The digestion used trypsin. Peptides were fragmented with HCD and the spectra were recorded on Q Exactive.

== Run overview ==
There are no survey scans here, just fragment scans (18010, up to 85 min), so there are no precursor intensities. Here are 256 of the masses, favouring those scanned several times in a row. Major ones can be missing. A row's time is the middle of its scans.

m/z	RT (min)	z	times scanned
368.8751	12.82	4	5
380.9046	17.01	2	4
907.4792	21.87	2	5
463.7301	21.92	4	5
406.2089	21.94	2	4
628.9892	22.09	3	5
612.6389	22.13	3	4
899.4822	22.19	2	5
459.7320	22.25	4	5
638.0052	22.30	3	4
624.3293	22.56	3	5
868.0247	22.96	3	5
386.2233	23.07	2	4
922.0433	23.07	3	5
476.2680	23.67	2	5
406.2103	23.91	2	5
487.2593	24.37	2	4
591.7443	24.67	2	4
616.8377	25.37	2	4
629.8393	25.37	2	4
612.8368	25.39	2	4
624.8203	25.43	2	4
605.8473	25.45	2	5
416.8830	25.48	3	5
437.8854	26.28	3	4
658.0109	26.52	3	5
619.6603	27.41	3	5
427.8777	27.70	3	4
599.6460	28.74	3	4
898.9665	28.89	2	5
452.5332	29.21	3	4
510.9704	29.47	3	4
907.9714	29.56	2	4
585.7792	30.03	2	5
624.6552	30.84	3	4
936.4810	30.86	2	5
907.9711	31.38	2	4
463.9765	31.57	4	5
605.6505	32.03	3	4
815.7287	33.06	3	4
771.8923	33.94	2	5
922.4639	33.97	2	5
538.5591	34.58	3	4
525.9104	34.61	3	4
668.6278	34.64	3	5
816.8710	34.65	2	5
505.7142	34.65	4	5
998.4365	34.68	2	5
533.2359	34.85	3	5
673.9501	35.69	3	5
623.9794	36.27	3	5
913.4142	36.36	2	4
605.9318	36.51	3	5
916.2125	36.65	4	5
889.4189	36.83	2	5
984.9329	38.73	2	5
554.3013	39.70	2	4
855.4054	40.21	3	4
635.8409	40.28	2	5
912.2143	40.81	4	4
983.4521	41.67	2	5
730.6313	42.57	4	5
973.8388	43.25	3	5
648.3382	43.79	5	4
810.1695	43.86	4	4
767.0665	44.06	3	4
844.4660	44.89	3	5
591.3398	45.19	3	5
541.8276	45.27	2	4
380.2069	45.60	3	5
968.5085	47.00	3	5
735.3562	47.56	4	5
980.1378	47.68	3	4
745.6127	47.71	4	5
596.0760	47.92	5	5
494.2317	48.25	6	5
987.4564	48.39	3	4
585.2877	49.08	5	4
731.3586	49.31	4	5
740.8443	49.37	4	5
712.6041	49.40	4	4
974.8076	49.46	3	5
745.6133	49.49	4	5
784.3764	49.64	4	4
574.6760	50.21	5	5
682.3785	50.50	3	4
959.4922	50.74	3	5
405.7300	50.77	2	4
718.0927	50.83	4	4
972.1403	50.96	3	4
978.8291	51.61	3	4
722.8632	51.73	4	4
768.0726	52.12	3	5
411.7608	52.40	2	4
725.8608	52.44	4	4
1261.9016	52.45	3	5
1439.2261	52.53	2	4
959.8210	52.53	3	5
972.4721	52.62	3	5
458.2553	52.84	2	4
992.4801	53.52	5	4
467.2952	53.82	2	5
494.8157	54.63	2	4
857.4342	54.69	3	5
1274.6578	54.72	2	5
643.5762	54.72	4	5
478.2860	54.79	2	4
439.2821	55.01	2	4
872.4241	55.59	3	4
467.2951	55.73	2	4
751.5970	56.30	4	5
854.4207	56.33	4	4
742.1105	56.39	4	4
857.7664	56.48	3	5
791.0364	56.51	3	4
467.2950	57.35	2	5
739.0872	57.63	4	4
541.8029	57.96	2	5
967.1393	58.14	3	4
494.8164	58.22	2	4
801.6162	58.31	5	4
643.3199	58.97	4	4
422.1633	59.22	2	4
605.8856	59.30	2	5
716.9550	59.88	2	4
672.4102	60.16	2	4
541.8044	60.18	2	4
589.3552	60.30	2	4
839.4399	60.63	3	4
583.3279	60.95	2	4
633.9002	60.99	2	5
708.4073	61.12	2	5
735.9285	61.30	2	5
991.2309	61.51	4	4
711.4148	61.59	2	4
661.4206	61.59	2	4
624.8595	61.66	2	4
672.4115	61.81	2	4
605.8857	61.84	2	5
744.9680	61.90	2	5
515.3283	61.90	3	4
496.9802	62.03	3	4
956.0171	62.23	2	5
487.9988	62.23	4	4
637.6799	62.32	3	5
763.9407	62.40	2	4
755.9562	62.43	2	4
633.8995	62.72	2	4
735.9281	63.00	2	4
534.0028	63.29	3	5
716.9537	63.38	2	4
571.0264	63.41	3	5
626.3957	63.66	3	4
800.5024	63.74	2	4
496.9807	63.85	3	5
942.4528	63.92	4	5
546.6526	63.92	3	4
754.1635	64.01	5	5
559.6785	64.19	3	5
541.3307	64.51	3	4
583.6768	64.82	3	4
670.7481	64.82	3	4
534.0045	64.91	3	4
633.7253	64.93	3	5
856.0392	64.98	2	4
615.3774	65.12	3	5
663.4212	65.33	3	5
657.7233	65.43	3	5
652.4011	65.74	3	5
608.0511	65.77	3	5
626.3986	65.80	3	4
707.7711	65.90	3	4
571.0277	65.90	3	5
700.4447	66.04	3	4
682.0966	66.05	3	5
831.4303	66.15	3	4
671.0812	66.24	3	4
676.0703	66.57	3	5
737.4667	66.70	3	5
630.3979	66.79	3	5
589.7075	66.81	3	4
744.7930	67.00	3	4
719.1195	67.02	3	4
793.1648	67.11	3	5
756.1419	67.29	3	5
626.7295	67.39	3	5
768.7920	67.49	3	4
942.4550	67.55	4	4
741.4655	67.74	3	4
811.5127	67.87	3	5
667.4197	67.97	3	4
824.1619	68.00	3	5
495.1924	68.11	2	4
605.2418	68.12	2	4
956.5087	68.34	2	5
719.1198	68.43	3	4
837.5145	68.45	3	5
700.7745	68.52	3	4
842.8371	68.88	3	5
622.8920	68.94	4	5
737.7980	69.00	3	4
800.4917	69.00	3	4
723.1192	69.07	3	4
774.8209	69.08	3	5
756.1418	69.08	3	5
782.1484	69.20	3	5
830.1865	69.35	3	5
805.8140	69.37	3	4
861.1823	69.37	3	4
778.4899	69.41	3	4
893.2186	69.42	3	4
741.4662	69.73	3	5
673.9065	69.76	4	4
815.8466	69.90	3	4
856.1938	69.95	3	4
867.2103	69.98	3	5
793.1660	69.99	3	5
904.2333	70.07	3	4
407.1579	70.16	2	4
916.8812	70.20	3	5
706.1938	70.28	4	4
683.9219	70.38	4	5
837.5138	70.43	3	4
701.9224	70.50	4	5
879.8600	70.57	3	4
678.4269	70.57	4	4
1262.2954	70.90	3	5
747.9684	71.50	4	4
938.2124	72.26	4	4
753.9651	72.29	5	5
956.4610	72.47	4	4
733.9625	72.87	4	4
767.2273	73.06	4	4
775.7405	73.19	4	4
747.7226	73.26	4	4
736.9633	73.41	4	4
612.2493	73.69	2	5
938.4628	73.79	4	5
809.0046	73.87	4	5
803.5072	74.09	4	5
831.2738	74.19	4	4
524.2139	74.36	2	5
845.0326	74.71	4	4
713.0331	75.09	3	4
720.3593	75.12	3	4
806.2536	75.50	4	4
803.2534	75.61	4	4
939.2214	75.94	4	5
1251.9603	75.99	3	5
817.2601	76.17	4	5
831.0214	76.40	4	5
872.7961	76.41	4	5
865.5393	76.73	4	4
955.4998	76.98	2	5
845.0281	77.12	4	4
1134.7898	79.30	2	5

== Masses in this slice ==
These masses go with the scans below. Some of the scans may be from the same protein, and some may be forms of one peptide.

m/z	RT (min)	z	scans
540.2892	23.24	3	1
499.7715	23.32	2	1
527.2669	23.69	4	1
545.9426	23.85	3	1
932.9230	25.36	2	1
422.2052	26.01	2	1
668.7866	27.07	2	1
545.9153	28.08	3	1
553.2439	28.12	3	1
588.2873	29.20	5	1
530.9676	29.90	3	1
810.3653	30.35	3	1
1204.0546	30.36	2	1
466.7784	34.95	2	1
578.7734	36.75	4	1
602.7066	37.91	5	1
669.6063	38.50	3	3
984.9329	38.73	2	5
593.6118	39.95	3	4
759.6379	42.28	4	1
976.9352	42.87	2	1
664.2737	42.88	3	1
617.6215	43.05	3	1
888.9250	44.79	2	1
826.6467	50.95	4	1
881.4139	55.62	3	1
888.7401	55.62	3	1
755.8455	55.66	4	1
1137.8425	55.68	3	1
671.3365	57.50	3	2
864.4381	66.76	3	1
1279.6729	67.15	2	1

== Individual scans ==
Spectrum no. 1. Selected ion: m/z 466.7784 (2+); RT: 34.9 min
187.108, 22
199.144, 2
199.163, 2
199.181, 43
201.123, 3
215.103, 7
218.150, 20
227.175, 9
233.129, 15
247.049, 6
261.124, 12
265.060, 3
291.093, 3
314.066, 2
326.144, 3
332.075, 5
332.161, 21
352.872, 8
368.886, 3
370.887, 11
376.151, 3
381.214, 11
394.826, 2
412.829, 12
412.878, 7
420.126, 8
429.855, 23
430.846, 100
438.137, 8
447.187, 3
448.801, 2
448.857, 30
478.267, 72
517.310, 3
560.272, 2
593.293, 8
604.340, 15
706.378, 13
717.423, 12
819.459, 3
What each peak is:
mz,ion
218.150,y2 +AK
381.214,y3 +Y
478.267,y4 +P
593.293,y5 +D
706.378,y6 +I
819.459,y7 +L
227.175,b2 +LL
201.123,y2-NH3
199.181,a2
332.161,internal PYA
376.151,internal DPY
447.187,internal DPYA
Proposed peptide: LLIDPYAK (very strong, 99%)

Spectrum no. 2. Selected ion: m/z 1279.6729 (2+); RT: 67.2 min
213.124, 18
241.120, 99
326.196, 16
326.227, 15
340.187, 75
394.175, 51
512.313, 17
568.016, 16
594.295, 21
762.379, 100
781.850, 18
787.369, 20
What each peak is:
mz,ion
394.175,y3 +SC[Carbamidomethyl]K
594.295,y5 +SI
762.379,y7 +PA
787.369,b7
Proposed peptide: DIELTQSPLTLSVTIGQPASISC[Carbamidomethyl]K (weak, 60%)

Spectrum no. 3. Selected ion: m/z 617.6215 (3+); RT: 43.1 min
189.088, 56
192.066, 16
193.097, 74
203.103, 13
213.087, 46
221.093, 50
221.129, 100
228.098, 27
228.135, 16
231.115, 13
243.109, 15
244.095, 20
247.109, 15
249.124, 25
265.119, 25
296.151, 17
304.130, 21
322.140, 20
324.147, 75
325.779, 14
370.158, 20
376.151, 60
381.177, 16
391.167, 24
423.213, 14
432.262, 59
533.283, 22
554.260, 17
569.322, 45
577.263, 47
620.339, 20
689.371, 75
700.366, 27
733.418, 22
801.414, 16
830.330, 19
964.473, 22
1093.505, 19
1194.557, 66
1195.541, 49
What each peak is:
mz,ion
432.262,y3 +WVK
569.322,y4 +H
700.366,y5 +M
801.414,y6 +T
964.473,y7 +Y
1093.505,y8 +E
1194.557,y9 +T
189.088,b2 +TS
228.098,b3-H2O
391.167,b4-H2O
304.130,internal GYT-H2O
322.140,internal GYT
370.158,internal TMH
423.213,internal HWV
554.260,internal MHWV
Proposed peptide: TSGYTFTEYTMHWVK (very strong, 99%)

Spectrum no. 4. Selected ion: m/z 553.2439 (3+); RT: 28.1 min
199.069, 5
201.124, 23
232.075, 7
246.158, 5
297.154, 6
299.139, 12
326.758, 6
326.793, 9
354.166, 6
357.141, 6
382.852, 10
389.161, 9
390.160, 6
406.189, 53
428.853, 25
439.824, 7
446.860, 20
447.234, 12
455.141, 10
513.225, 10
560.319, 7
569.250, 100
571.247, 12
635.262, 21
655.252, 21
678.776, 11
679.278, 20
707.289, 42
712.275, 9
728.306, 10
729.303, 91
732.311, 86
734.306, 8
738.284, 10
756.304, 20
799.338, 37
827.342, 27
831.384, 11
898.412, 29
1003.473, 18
What each peak is:
mz,ion
246.158,y2 +AR
406.189,y3 +C[Carbamidomethyl]
569.250,y4 +Y
732.311,y5 +Y
831.384,y6 +V
1003.473,y8 +TA
635.262,y10^2+ +E[Cation:Na]D
678.776,y11^2+ +S
729.303,y12^2+ +T
201.124,b2 +SL
655.252,b6
756.304,b7 +T
827.342,b8 +A
389.161,y3-NH3
738.284,b7-H2O
728.306,a7
232.075,internal C[Carbamidomethyl]A
455.141,internal TSE[Cation:Na]D
Proposed peptide: SLTSEDTAVYYC[Carbamidomethyl]AR, carrying a sodium ion in place of a proton (+21.982 Da) at an undetermined site (strong, 90%)

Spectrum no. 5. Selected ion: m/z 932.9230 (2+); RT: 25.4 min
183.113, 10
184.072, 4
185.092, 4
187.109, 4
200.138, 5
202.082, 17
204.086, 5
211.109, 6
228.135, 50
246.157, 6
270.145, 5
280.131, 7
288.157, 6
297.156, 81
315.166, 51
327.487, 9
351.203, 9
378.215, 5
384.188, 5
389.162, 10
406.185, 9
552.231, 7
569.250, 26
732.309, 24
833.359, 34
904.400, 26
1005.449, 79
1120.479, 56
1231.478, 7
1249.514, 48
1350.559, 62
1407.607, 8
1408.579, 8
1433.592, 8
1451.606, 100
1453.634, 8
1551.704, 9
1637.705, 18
What each peak is:
mz,ion
246.157,y2 +AR
406.185,y3 +C[Carbamidomethyl]
569.250,y4 +Y
732.309,y5 +Y
833.359,y6 +T
904.400,y7 +A
1005.449,y8 +T
1120.479,y9 +D
1249.514,y10 +E
1350.559,y11 +T
1451.606,y12 +T
1637.705,y14 +SV
228.135,b2 +LN
315.166,b3 +S
389.162,y3-NH3
552.231,y4-NH3
1433.592,y12-H2O
211.109,b2-NH3
297.156,b3-H2O
200.138,a2
184.072,internal NS-H2O
187.109,internal SV
202.082,internal NS
270.145,internal SVT-H2O
288.157,internal SVT
Proposed peptide: LNSVTTEDTATYYC[Carbamidomethyl]AR (very strong, 99%)

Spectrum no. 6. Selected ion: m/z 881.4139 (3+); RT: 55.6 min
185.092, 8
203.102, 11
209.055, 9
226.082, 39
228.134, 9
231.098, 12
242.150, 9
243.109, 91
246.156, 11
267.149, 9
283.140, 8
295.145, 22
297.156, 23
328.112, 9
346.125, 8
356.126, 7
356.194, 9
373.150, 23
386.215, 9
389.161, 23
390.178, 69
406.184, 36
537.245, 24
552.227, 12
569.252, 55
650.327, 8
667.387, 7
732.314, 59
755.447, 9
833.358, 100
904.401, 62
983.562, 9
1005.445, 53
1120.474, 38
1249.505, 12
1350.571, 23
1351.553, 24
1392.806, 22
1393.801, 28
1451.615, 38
Relative to scan 5, the neutral mass is about 777.39 Da heavier. Recurring here: that scan's y5, y6, y7, y8, y9, y10, y11 and y12.
What each peak is:
mz,ion
246.156,y2 +AR
406.184,y3 +C[Carbamidomethyl]
569.252,y4 +Y
732.314,y5 +Y
833.358,y6 +T
904.401,y7 +A
1005.445,y8 +T
1120.474,y9 +D
1249.505,y10 +E
1350.571,y11 +T
1451.615,y12 +T
243.109,b2 +NQ
390.178,b3 +F
537.245,b4 +F
650.327,b5 +L
389.161,y3-NH3
552.227,y4-NH3
226.082,b2-NH3
373.150,b3-NH3
185.092,internal TT-H2O
203.102,internal TT
228.134,internal LN
231.098,internal TE
242.150,internal LQ
267.149,internal FF-CO
295.145,internal FF
328.112,internal TED-H2O
346.125,internal TED
356.194,internal QLN
Proposed peptide: NQFFLQLNSVTTEDTATYYC[Carbamidomethyl]AR (very strong, 99%)

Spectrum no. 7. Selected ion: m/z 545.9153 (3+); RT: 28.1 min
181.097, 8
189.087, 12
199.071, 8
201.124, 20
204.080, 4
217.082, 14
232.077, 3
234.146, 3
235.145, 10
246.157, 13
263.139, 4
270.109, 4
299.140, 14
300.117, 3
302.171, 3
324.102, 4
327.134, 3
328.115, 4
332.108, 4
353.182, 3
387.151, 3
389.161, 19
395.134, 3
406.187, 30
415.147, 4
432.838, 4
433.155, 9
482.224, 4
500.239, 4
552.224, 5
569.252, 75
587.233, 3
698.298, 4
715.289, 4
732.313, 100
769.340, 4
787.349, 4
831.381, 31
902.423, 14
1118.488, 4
Relative to scan 4, the neutral mass is about 21.99 Da lighter. Shared peaks include scan 4's b2, y2, y3, y4, y5 and y6.
What each peak is:
mz,ion
246.157,y2 +AR
406.187,y3 +C[Carbamidomethyl]
569.252,y4 +Y
732.313,y5 +Y
831.381,y6 +V
902.423,y7 +A
1118.488,y9 +DT
201.124,b2 +SL
302.171,b3 +T
389.161,y3-NH3
552.224,y4-NH3
715.289,y5-NH3
500.239,b5-H2O
787.349,b8-H2O
189.087,internal TS
199.071,internal SE-H2O
204.080,internal C[Carbamidomethyl]A-CO
217.082,internal SE
232.077,internal C[Carbamidomethyl]A
235.145,internal VY-CO
263.139,internal VY
299.140,internal YY-CO
324.102,internal YC[Carbamidomethyl]
327.134,internal YY
332.108,internal SED
433.155,internal TSED
Proposed peptide: SLTSEDTAVYYC[Carbamidomethyl]AR (very strong, 99%)

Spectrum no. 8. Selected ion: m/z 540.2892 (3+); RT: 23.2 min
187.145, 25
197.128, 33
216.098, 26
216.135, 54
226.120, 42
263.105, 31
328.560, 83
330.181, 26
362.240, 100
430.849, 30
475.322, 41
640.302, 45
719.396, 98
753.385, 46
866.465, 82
What each peak is:
mz,ion
362.240,y3 +SKK
475.322,y4 +L
719.396,y6 +DE
866.465,y7 +F
753.385,b8
216.098,internal SQ
216.135,internal SK
226.120,internal PGA
263.105,internal FD
Proposed peptide: IPGASQAQFDELSKK (strong, 90%)

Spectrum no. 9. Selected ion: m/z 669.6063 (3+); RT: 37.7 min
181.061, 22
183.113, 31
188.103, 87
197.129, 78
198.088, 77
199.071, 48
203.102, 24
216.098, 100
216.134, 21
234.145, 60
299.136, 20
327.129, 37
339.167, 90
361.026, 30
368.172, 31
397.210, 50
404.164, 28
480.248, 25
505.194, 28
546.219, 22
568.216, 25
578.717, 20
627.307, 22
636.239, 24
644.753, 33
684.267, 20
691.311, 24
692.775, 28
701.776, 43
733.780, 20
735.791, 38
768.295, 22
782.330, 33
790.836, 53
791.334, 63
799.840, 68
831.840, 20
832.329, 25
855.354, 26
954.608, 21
What each peak is:
mz,ion
234.145,y2 +SK
397.210,y3 +Y
691.311,y5 +FM[Oxidation]
733.780,y12^2+
831.840,y14^2+ +PV
216.098,b2 +NT
216.134,y2-H2O
480.248,y4-CH4SO
701.776,y12-CH4SO^2+
799.840,y14-CH4SO^2+
198.088,b2-H2O
199.071,b2-NH3
327.129,b3-H2O
188.103,a2
Proposed peptide: NTEPVLDSDGSYFM[Oxidation]YSK with a calcium ion in place of two protons (+37.947 Da); the site is not settled (weak, 40%)

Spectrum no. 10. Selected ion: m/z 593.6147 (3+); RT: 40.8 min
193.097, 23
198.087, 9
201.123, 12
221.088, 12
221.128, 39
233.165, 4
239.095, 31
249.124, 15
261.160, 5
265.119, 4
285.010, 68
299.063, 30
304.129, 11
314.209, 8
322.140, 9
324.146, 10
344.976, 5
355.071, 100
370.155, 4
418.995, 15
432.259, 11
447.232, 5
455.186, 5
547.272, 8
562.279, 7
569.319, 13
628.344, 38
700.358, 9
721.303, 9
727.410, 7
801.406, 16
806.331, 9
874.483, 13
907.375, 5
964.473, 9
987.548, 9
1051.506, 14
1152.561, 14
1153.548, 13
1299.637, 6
What each peak is:
mz,ion
432.259,y3 +WVK
569.319,y4 +H
700.358,y5 +M
801.406,y6 +T
964.473,y7 +Y
1051.506,y8 +S
1152.561,y9 +T
1299.637,y10 +F
198.087,b3-H2O
Proposed peptide: ASGYTFTSYTMHWVK (very strong, 99%)

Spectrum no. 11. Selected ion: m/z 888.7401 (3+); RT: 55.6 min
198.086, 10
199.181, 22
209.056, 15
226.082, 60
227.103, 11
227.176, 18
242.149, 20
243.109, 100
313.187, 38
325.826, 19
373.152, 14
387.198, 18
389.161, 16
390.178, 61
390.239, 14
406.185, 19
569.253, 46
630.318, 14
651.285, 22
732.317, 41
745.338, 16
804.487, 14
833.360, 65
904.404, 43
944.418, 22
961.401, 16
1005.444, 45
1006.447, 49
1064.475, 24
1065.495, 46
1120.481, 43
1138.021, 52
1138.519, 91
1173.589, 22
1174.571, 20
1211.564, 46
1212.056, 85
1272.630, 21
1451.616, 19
What each peak is:
mz,ion
406.185,y3 +C[Carbamidomethyl]AR
569.253,y4 +Y
732.317,y5 +Y
833.360,y6 +T
904.404,y7 +A
1005.444,y8 +T
1120.481,y9 +D
1064.475,y18^2+
1138.021,y19^2+ +F
1211.564,y20^2+ +F
243.109,b2 +NQ
390.178,b3 +F
389.161,y3-NH3
226.082,b2-NH3
373.152,b3-NH3
1173.589,b10-H2O
1174.571,b10-NH3
242.149,internal LQ
1006.447,y8 13C
1138.519,y19^2+ 13C
1212.056,y20^2+ 13C
Proposed peptide: NQFFLQLNSVTTEDTATYYC[Carbamidomethyl]AR with a sodium ion in place of a proton (+21.982 Da) (unlocalised) (weak, 40%)

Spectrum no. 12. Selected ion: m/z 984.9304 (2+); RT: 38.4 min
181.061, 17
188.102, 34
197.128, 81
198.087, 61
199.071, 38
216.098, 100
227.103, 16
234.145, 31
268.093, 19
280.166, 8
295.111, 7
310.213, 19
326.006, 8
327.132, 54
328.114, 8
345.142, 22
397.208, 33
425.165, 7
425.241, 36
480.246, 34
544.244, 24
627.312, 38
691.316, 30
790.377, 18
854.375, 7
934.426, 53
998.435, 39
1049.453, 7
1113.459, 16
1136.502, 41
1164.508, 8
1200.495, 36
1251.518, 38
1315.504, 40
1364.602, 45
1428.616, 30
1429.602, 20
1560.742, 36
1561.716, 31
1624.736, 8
What each peak is:
mz,ion
234.145,y2 +SK
397.208,y3 +Y
544.244,y4 +M[Oxidation]
691.316,y5 +F
854.375,y6 +Y
998.435,y8 +GS
1113.459,y9 +D
1200.495,y10 +S
1315.504,y11 +D
1428.616,y12 +L
1624.736,y14 +PV
216.098,b2 +NT
345.142,b3 +E
480.246,y4-CH4SO
627.312,y5-CH4SO
790.377,y6-CH4SO
1049.453,y9-CH4SO
1251.518,y11-CH4SO
1364.602,y12-CH4SO
198.087,b2-H2O
199.071,b2-NH3
327.132,b3-H2O
328.114,b3-NH3
425.165,b4-NH3
188.102,a2
197.128,internal PV
227.103,internal EP
295.111,internal FM[Oxidation]
310.213,internal PVL
425.241,internal PVLD
Proposed peptide: NTEPVLDSDGSYFM[Oxidation]YSK (very strong, 99%)

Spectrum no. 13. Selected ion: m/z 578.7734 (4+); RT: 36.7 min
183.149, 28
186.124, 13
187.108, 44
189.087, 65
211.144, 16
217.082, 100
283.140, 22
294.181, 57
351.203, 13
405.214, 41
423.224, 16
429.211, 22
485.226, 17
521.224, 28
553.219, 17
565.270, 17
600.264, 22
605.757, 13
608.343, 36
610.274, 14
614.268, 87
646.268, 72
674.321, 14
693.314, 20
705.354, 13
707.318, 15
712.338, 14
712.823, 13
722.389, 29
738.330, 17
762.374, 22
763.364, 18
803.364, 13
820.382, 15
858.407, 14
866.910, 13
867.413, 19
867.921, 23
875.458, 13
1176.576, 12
What each peak is:
mz,ion
294.181,y2 +FK
423.224,y3 +E
608.343,y5 +GK
722.389,y6 +N
187.108,b2 +SV
646.268,b11^2+
405.214,y3-H2O
705.354,y6-NH3
429.211,internal NGKE
Proposed peptide: SVSELPIM[Oxidation]HQDWLNGKEFK plus a potassium ion in place of a proton (+37.956 Da), site not determined (very weak, 35%)

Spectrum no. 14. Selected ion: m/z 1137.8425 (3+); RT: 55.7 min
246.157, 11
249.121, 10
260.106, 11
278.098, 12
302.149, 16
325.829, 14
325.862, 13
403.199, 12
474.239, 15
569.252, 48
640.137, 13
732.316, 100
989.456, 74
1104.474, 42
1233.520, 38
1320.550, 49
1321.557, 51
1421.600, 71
What each peak is:
mz,ion
246.157,y2 +AR
569.252,y4 +YC[Carbamidomethyl]
732.316,y5 +Y
989.456,y8 +SAV
1104.474,y9 +D
1233.520,y10 +E
1320.550,y11 +S
1421.600,y12 +T
302.149,b3-H2O
403.199,b4-H2O
474.239,b5-H2O
260.106,internal MQ
1321.557,y11 13C
Proposed peptide: ATFTADTSSNTAYMQLSSLTSEDSAVYYC[Carbamidomethyl]AR (strong, 90%)

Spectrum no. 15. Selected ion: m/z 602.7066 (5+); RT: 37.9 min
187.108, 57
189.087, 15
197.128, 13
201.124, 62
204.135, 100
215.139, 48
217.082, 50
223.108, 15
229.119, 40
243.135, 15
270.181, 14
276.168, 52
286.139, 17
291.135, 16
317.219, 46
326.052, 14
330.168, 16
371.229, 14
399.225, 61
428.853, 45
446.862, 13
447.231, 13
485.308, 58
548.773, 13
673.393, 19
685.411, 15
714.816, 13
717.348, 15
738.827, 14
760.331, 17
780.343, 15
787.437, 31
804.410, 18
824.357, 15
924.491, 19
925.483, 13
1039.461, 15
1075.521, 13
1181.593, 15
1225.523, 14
What each peak is:
mz,ion
204.135,y2 +GK
317.219,y3 +I
485.308,y5 +PA
673.393,y7 +TS
787.437,y8 +N
924.491,y9 +H
804.410,y15^2+
270.181,b3 +LGV
399.225,b4 +E
187.108,y2-NH3
371.229,y4-NH3
189.087,internal ST
201.124,internal VE-CO
215.139,internal EI-CO
217.082,internal TD
229.119,internal VE
243.135,internal EI
286.139,internal GVE
Proposed peptide: LGVEIYSVSTDTHFAHAAWHNTSPAIGK (strong, 90%)

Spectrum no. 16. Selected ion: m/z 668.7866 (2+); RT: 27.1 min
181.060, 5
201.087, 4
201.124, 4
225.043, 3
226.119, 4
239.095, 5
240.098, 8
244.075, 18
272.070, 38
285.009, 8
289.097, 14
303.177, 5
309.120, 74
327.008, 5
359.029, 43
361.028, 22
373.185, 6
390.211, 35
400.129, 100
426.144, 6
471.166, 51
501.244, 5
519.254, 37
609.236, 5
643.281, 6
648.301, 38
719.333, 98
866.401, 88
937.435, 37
What each peak is:
mz,ion
303.177,y3 +GAR
390.211,y4 +S
519.254,y5 +E
648.301,y6 +E
719.333,y7 +A
866.401,y8 +F
937.435,y9 +A
272.070,b2 +[Gln->pyro-Glu]-QC[Carbamidomethyl]
400.129,b3 +Q
471.166,b4 +A
373.185,y4-NH3
501.244,y5-H2O
244.075,a2
201.087,internal AE
289.097,internal C[Carbamidomethyl]Q
Proposed peptide: [Gln->pyro-Glu]-QC[Carbamidomethyl]QAFAEESGAR (very strong, 99%)

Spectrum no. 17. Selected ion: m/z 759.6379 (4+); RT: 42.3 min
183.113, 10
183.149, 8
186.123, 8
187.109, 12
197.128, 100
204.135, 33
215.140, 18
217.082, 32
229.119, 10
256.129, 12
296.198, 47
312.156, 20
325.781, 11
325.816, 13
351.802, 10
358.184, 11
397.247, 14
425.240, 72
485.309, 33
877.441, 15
What each peak is:
mz,ion
204.135,y2 +GK
485.309,y5 +PAI
197.128,b2 +[Delta:H(2)C(2)]-LG
296.198,b3 +V
425.240,b4 +E
186.123,y2-H2O
187.109,y2-NH3
397.247,a4
217.082,internal TD
229.119,internal VE
256.129,internal SPA
Proposed peptide: [Delta:H(2)C(2)]-LGVEIYSVSTDTHFAHAAWHNTSPAIGK (weak, 40%)

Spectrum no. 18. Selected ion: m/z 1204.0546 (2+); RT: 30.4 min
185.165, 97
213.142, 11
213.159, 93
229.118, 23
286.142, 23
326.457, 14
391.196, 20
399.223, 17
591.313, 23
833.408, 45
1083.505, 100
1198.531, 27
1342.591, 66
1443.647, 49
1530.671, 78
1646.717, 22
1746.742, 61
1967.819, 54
What each peak is:
mz,ion
391.196,y3 +SER
591.313,y5 +SL
833.408,y7 +NQ
1083.505,y9 +SY
1198.531,y10 +D
1342.591,y12 +GS
1443.647,y13 +T
1530.671,y14 +S
1746.742,y16 +TD
213.159,b2 +VI
185.165,a2
229.118,internal VE
286.142,internal VEG
399.223,internal IVEG
Proposed peptide: VIVEGYTDSTGSDSYNQSLSER (strong, 90%)

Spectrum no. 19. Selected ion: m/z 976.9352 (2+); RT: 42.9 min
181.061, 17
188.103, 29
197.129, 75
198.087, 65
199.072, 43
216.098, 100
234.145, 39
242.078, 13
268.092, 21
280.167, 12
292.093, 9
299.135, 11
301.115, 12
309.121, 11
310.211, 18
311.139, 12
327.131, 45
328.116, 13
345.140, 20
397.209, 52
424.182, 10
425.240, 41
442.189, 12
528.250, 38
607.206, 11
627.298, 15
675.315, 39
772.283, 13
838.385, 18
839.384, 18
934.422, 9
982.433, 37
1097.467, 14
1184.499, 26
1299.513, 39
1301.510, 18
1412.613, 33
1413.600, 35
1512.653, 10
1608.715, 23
Compared with scan 12, the neutral mass is about 15.99 Da lighter. Shared peaks include that scan's b2, b3, y2 and y3. Moved by the same mass: that scan's y4 to 528.250, y5 to 675.315, y6 to 838.385, y8 to 982.433, y9 to 1097.467.
What each peak is:
mz,ion
234.145,y2 +SK
397.209,y3 +Y
528.250,y4 +M
675.315,y5 +F
838.385,y6 +Y
982.433,y8 +GS
1097.467,y9 +D
1184.499,y10 +S
1299.513,y11 +D
1412.613,y12 +L
1608.715,y14 +PV
216.098,b2 +NT
345.140,b3 +E
442.189,b4 +P
198.087,b2-H2O
199.072,b2-NH3
327.131,b3-H2O
328.116,b3-NH3
424.182,b4-H2O
839.384,b8-NH3
188.103,a2
197.129,internal PV
310.211,internal PVL
311.139,internal YF
425.240,internal PVLD
627.298,internal PVLDSD
Proposed peptide: NTEPVLDSDGSYFMYSK (very strong, 99%)

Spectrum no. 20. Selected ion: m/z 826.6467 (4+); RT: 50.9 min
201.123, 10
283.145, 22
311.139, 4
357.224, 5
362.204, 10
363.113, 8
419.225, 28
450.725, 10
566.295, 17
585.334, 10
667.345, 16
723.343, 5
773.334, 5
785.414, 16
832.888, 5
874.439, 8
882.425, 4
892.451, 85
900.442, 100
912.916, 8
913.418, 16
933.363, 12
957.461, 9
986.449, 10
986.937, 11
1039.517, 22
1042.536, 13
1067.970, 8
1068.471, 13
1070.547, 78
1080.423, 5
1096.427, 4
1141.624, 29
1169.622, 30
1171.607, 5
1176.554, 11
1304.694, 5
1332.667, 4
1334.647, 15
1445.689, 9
What each peak is:
mz,ion
362.204,y4
419.225,y5 +G
566.295,y6 +F
667.345,y7 +T
892.451,y9 +PQ
1039.517,y10 +F
1334.647,y13 +GTH
986.449,y17^2+
1067.970,y18^2+ +Y
201.123,b2 +IS
357.224,b3 +R
585.334,b5 +VE
785.414,b7 +AE
900.442,b8 +D
450.725,b8^2+
1070.547,b10 +LG
1169.622,b11 +V
1332.667,b12 +Y
913.418,b23^3+
874.439,y9-H2O
1445.689,y14-NH3
723.343,y14-NH3^2+
882.425,b8-H2O
912.916,b15-NH3^2+
1141.624,a11
1068.471,y18^2+ 13C
Proposed peptide: ISRVEAEDLGVYYC[Carbamidomethyl]WQGTHFPQTFGGGTK (very strong, 99%)

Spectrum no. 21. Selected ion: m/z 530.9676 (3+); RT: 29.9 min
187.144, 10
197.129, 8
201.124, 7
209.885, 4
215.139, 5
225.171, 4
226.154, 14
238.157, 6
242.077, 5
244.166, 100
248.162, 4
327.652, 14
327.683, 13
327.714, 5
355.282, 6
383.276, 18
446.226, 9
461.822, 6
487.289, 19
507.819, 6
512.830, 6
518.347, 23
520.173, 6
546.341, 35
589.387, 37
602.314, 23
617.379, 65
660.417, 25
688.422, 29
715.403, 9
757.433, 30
What each peak is:
mz,ion
244.166,y2 +PK
487.289,y5 +SGV
602.314,y6 +D
715.403,y7 +L
383.276,b3 +RLI
546.341,b4 +Y
617.379,b5 +A
688.422,b6 +A
226.154,y2-H2O
757.433,b7-H2O
355.282,a3
518.347,a4
589.387,a5
660.417,a6
187.144,internal TL-CO
197.129,internal VP
215.139,internal TL
Proposed peptide: RLIYAASTLDSGVPK (very strong, 99%)

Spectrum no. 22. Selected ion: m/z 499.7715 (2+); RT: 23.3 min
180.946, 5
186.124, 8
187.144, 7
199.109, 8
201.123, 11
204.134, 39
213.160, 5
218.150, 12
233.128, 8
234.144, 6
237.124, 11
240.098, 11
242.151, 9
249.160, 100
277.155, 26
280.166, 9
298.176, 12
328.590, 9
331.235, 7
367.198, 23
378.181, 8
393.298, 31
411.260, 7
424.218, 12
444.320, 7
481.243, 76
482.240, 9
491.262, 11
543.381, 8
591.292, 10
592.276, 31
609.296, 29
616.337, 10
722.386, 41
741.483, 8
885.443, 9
What each peak is:
mz,ion
204.134,y2 +GK
367.198,y3 +Y
424.218,y4 +G
481.243,y5 +G
609.296,y6 +Q
722.386,y7 +L
885.443,y8 +Y
277.155,b2 +LY
186.124,y2-H2O
592.276,y6-NH3
249.160,a2
491.262,p-NH3^2+
242.151,internal LQ
Proposed peptide: LYLQGGYGK (very strong, 99%)

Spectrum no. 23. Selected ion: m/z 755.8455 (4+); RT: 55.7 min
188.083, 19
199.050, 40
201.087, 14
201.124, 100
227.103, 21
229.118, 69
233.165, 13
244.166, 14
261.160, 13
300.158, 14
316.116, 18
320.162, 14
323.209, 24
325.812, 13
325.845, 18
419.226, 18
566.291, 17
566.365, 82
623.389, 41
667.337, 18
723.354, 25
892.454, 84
What each peak is:
mz,ion
419.226,y5
566.291,y6 +F
667.337,y7 +T
892.454,y9 +PQ
229.118,b2 +VE
300.158,b3 +A
201.124,a2
201.087,internal EA
316.116,internal AED
Proposed peptide: VEAEDLGIYYC[Carbamidomethyl]WQN[Deamidated]THFPQTFGGGTK isolated at M+1 (weak, 40%); else VEAEDLGIYYC[Carbamidomethyl]WQ[Deamidated]NTHFPQTFGGGTK isolated at M+1 (very weak, 10%); else VEAEDLGIYYC[Carbamidomethyl]WQNTHFPQTFGGGTK isolated at M+2 (very weak, 5%)
The 1 Da shift has two readings: isotope or deamidation.

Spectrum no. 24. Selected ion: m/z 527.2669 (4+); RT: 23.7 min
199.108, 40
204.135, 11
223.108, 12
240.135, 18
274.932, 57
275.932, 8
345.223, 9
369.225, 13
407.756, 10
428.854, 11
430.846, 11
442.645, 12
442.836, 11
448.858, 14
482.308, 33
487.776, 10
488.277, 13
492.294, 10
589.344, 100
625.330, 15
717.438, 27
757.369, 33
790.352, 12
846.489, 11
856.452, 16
What each peak is:
mz,ion
345.223,y3 +LGR
492.294,y4 +F
589.344,y5 +P
717.438,y6 +K
846.489,y7 +E
487.776,y9^2+ +GA
790.352,b7
223.108,a2
488.277,y9^2+ 13C
Proposed peptide: SYRGPNDDNLGAEKPFLGR (strong, 90%)

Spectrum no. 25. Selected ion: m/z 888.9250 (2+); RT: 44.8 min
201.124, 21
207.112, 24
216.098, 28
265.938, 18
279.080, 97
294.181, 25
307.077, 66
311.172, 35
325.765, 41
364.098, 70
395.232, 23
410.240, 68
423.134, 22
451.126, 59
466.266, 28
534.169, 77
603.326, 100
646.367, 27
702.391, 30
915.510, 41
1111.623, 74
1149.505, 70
What each peak is:
mz,ion
294.181,y2 +FK
395.232,y3 +T
466.266,y4 +A
603.326,y5 +H
702.391,y6 +V
915.510,y8 +NV
1111.623,y10 +PV
307.077,b2 +C[Pyro-carbamidomethyl]Y
364.098,b3 +G
451.126,b4 +S
534.169,b5-H2O
279.080,a2
423.134,a4
216.098,internal TN
311.172,internal NPV
410.240,internal PVNV
646.367,internal PVNVVH
Proposed peptide: C[Pyro-carbamidomethyl]YGSTNPVNVVHATFK (moderate, 75%)

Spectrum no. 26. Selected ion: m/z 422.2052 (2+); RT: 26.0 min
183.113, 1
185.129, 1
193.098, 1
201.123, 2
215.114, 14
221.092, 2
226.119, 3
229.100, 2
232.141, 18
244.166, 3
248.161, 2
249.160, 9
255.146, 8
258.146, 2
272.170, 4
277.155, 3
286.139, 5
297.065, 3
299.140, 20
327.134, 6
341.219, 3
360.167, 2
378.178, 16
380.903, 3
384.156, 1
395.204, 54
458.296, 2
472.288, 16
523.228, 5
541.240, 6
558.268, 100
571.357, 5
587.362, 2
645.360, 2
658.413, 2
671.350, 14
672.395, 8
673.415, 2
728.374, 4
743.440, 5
What each peak is:
mz,ion
232.141,y2 +GR
395.204,y3 +Y
558.268,y4 +Y
286.139,b3 +LGD
215.114,y2-NH3
378.178,y3-NH3
541.240,y4-NH3
258.146,a3
193.098,internal YG-CO
221.092,internal YG
299.140,internal YY-CO
327.134,internal YY
384.156,internal YYG
Proposed peptide: LGDYYGR (moderate, 70%)

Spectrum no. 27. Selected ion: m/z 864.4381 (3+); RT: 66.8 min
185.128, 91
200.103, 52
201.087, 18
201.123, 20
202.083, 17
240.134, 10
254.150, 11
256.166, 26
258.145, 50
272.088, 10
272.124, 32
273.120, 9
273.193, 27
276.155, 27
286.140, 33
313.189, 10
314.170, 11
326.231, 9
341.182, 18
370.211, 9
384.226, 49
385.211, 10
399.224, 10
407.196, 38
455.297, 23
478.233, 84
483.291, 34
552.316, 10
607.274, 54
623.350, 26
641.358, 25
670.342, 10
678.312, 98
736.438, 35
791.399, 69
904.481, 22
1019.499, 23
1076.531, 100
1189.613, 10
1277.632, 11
What each peak is:
mz,ion
276.155,y2 +EK
407.196,y3 +M
478.233,y4 +A
607.274,y5 +E
678.312,y6 +A
791.399,y7 +I
904.481,y8 +I
1019.499,y9 +D
1076.531,y10 +G
1189.613,y11 +I
185.128,b2 +AI
256.166,b3 +A
384.226,b4 +Q
483.291,b5 +V
641.358,b7 +GT
258.145,y2-H2O
623.350,b7-H2O
736.438,b8-H2O
455.297,a5
200.103,internal AQ
201.087,internal AE
201.123,internal IS
202.083,internal NS
272.124,internal AEA
273.120,internal SAN
286.140,internal IGD
313.189,internal IAQ
314.170,internal IAE
399.224,internal IGDI
Proposed peptide: AIAQVGTISANSDSSIGDIIAEAMEK (very strong, 99%)

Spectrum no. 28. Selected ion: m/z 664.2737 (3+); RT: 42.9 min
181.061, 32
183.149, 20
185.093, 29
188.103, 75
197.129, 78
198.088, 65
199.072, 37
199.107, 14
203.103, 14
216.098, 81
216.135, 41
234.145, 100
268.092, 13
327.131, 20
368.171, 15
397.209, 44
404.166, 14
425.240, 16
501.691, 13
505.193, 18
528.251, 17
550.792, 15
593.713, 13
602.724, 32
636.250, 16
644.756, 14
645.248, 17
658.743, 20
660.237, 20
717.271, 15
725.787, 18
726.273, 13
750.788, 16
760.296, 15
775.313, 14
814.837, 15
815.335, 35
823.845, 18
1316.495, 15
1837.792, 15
Compared with scan 19, the neutral mass is about 37.94 Da heavier. Shared peaks include scan 19's b2, y2, y3 and y4.
What each peak is:
mz,ion
234.145,y2 +SK
397.209,y3 +Y
199.107,y3^2+
528.251,y4 +M
725.787,y12^2+
775.313,y13^2+ +V
823.845,y14^2+ +P
216.098,b2 +NT
1316.495,b12
216.135,y2-H2O
660.237,y11-H2O^2+
717.271,y12-NH3^2+
814.837,y14-H2O^2+
815.335,y14-NH3^2+
198.088,b2-H2O
199.072,b2-NH3
327.131,b3-H2O
188.103,a2
197.129,internal PV
Proposed peptide: NTEPVLDSDGSYFMYSK + a calcium ion in place of two protons (+37.947 Da) (site open) (strong, 90%)

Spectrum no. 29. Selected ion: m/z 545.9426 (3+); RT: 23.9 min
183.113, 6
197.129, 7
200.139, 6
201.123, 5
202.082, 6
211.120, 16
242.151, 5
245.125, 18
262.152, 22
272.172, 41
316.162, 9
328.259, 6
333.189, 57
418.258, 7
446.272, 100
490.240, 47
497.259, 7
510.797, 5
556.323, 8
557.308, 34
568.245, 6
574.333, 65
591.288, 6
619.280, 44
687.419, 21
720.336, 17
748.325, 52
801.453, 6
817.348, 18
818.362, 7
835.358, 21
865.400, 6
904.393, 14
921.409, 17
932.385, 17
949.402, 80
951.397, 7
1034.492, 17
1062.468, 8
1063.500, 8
What each peak is:
mz,ion
262.152,y2 +SR
333.189,y3 +A
446.272,y4 +L
574.333,y5 +Q
687.419,y6 +L
801.453,y7 +N
490.240,b4
619.280,b5 +E
748.325,b6 +E
835.358,b7 +S
949.402,b8 +N
1062.468,b9 +L
245.125,y2-NH3
316.162,y3-NH3
556.323,y5-H2O
557.308,y5-NH3
211.120,b2-NH3
817.348,b7-H2O
932.385,b8-NH3
591.288,a5
720.336,a6
921.409,a8
1034.492,a9
202.082,internal SN
242.151,internal LQ
Proposed peptide: ARFDEESNLQLASR (very strong, 99%)

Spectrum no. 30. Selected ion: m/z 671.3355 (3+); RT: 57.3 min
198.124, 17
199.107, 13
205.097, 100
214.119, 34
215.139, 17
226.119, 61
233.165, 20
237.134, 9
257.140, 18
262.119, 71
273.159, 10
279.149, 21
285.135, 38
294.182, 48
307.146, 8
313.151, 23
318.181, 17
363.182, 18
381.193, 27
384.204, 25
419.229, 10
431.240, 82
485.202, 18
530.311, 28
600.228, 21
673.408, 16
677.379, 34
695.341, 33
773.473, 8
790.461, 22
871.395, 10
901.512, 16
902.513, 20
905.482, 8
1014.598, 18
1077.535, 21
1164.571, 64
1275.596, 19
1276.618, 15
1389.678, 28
What each peak is:
mz,ion
294.182,y2 +FK
431.240,y3 +H
530.311,y4 +V
677.379,y5 +F
790.461,y6 +L
905.482,y7 +D
1077.535,y9 +GD
1164.571,y10 +S
1389.678,y12 +PQ
695.341,y12^2+
205.097,b2 +GF
262.119,b3 +G
1275.596,y11-NH3
198.124,internal PQ-CO
199.107,internal TP
215.139,internal IT
226.119,internal PQ
237.134,internal VH
257.140,internal HF-CO
285.135,internal HF
313.151,internal PQS
318.181,internal GFI
384.204,internal FVH
419.229,internal GFIT
485.202,internal PQSGD
600.228,internal PQSGDD
Proposed peptide: GFGFITPQSGDDLFVHFK (very strong, 99%)

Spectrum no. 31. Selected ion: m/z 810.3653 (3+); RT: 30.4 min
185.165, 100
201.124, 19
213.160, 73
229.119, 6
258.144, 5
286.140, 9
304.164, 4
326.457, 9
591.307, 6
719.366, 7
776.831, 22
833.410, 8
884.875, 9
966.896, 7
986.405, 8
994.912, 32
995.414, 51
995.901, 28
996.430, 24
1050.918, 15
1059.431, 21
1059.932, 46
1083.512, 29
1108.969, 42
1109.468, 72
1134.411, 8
What each peak is:
mz,ion
304.164,y2 +ER
591.307,y5 +SLS
719.366,y6 +Q
833.410,y7 +N
1083.512,y9 +SY
776.831,y14^2+
884.875,y16^2+ +TD
994.912,y18^2+ +GY
1059.431,y19^2+ +E
1108.969,y20^2+ +V
213.160,b2 +VI
986.405,y18-NH3^2+
1050.918,y19-NH3^2+
185.165,a2
201.124,internal SL
229.119,internal VE
286.140,internal VEG
995.414,y18^2+ 13C
1059.932,y19^2+ 13C
1109.468,y20^2+ 13C
Proposed peptide: VIVEGYTDSTGSDSYNQSLSER, carrying a sodium ion in place of a proton (+21.982 Da) at an undetermined site (weak, 40%)

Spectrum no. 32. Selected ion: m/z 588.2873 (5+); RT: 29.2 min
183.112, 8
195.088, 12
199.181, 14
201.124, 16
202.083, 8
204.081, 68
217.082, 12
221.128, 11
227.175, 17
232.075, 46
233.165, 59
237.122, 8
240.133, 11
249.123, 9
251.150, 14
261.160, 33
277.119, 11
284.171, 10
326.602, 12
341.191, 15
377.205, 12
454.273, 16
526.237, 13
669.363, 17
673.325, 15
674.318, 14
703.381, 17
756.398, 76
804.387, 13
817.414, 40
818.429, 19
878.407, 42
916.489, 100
What each peak is:
mz,ion
284.171,y2 +HK
341.191,y3 +G
454.273,y4 +I
669.363,y6 +SQ
756.398,y7 +S
232.075,b2 +C[Carbamidomethyl]A
204.081,a2
Proposed peptide: C[Carbamidomethyl]AFEVAAHDQGAHVTYIDPVSSQIGHK (weak, 60%)

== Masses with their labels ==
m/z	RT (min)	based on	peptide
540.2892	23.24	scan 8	IPGASQAQFDELSKK
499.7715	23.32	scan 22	LYLQGGYGK
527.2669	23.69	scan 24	SYRGPNDDNLGAEKPFLGR
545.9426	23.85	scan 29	ARFDEESNLQLASR
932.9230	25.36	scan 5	LNSVTTEDTATYYC[Carbamidomethyl]AR
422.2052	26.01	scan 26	LGDYYGR (uncertain)
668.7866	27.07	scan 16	[Gln->pyro-Glu]-QC[Carbamidomethyl]QAFAEESGAR
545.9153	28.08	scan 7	SLTSEDTAVYYC[Carbamidomethyl]AR
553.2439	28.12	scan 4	SLTSEDTAVYYC[Carbamidomethyl]AR and a sodium ion in place of a proton (+21.982 Da), position not fixed by the fragments
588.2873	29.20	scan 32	C[Carbamidomethyl]AFEVAAHDQGAHVTYIDPVSSQIGHK (uncertain)
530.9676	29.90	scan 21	RLIYAASTLDSGVPK
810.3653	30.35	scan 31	VIVEGYTDSTGSDSYNQSLSER with a sodium ion in place of a proton (+21.982 Da); the site is not settled (only a guess)
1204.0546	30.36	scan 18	VIVEGYTDSTGSDSYNQSLSER
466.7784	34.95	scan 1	LLIDPYAK
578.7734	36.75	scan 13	SVSELPIM[Oxidation]HQDWLNGKEFK with a potassium ion in place of a proton (+37.956 Da) (unlocalised) (only a guess)
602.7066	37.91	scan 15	LGVEIYSVSTDTHFAHAAWHNTSPAIGK
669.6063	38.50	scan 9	NTEPVLDSDGSYFM[Oxidation]YSK with a calcium ion in place of two protons (+37.947 Da) (unlocalised) (only a guess)
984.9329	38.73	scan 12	NTEPVLDSDGSYFM[Oxidation]YSK
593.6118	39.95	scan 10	ASGYTFTSYTMHWVK
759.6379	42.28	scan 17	[Delta:H(2)C(2)]-LGVEIYSVSTDTHFAHAAWHNTSPAIGK (only a guess)
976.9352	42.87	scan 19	NTEPVLDSDGSYFMYSK
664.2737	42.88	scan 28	NTEPVLDSDGSYFMYSK with a calcium ion in place of two protons (+37.947 Da) (unlocalised)
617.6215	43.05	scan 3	TSGYTFTEYTMHWVK
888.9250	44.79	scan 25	C[Pyro-carbamidomethyl]YGSTNPVNVVHATFK (uncertain)
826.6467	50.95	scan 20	ISRVEAEDLGVYYC[Carbamidomethyl]WQGTHFPQTFGGGTK
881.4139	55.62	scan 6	NQFFLQLNSVTTEDTATYYC[Carbamidomethyl]AR
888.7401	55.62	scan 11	NQFFLQLNSVTTEDTATYYC[Carbamidomethyl]AR, carrying a sodium ion in place of a proton (+21.982 Da) at an undetermined site (only a guess)
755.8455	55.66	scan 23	VEAEDLGIYYC[Carbamidomethyl]WQN[Deamidated]THFPQTFGGGTK isolated at M+1 (only a guess)
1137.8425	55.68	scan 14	ATFTADTSSNTAYMQLSSLTSEDSAVYYC[Carbamidomethyl]AR
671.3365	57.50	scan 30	GFGFITPQSGDDLFVHFK
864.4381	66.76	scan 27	AIAQVGTISANSDSSIGDIIAEAMEK
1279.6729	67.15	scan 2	DIELTQSPLTLSVTIGQPASISC[Carbamidomethyl]K (uncertain)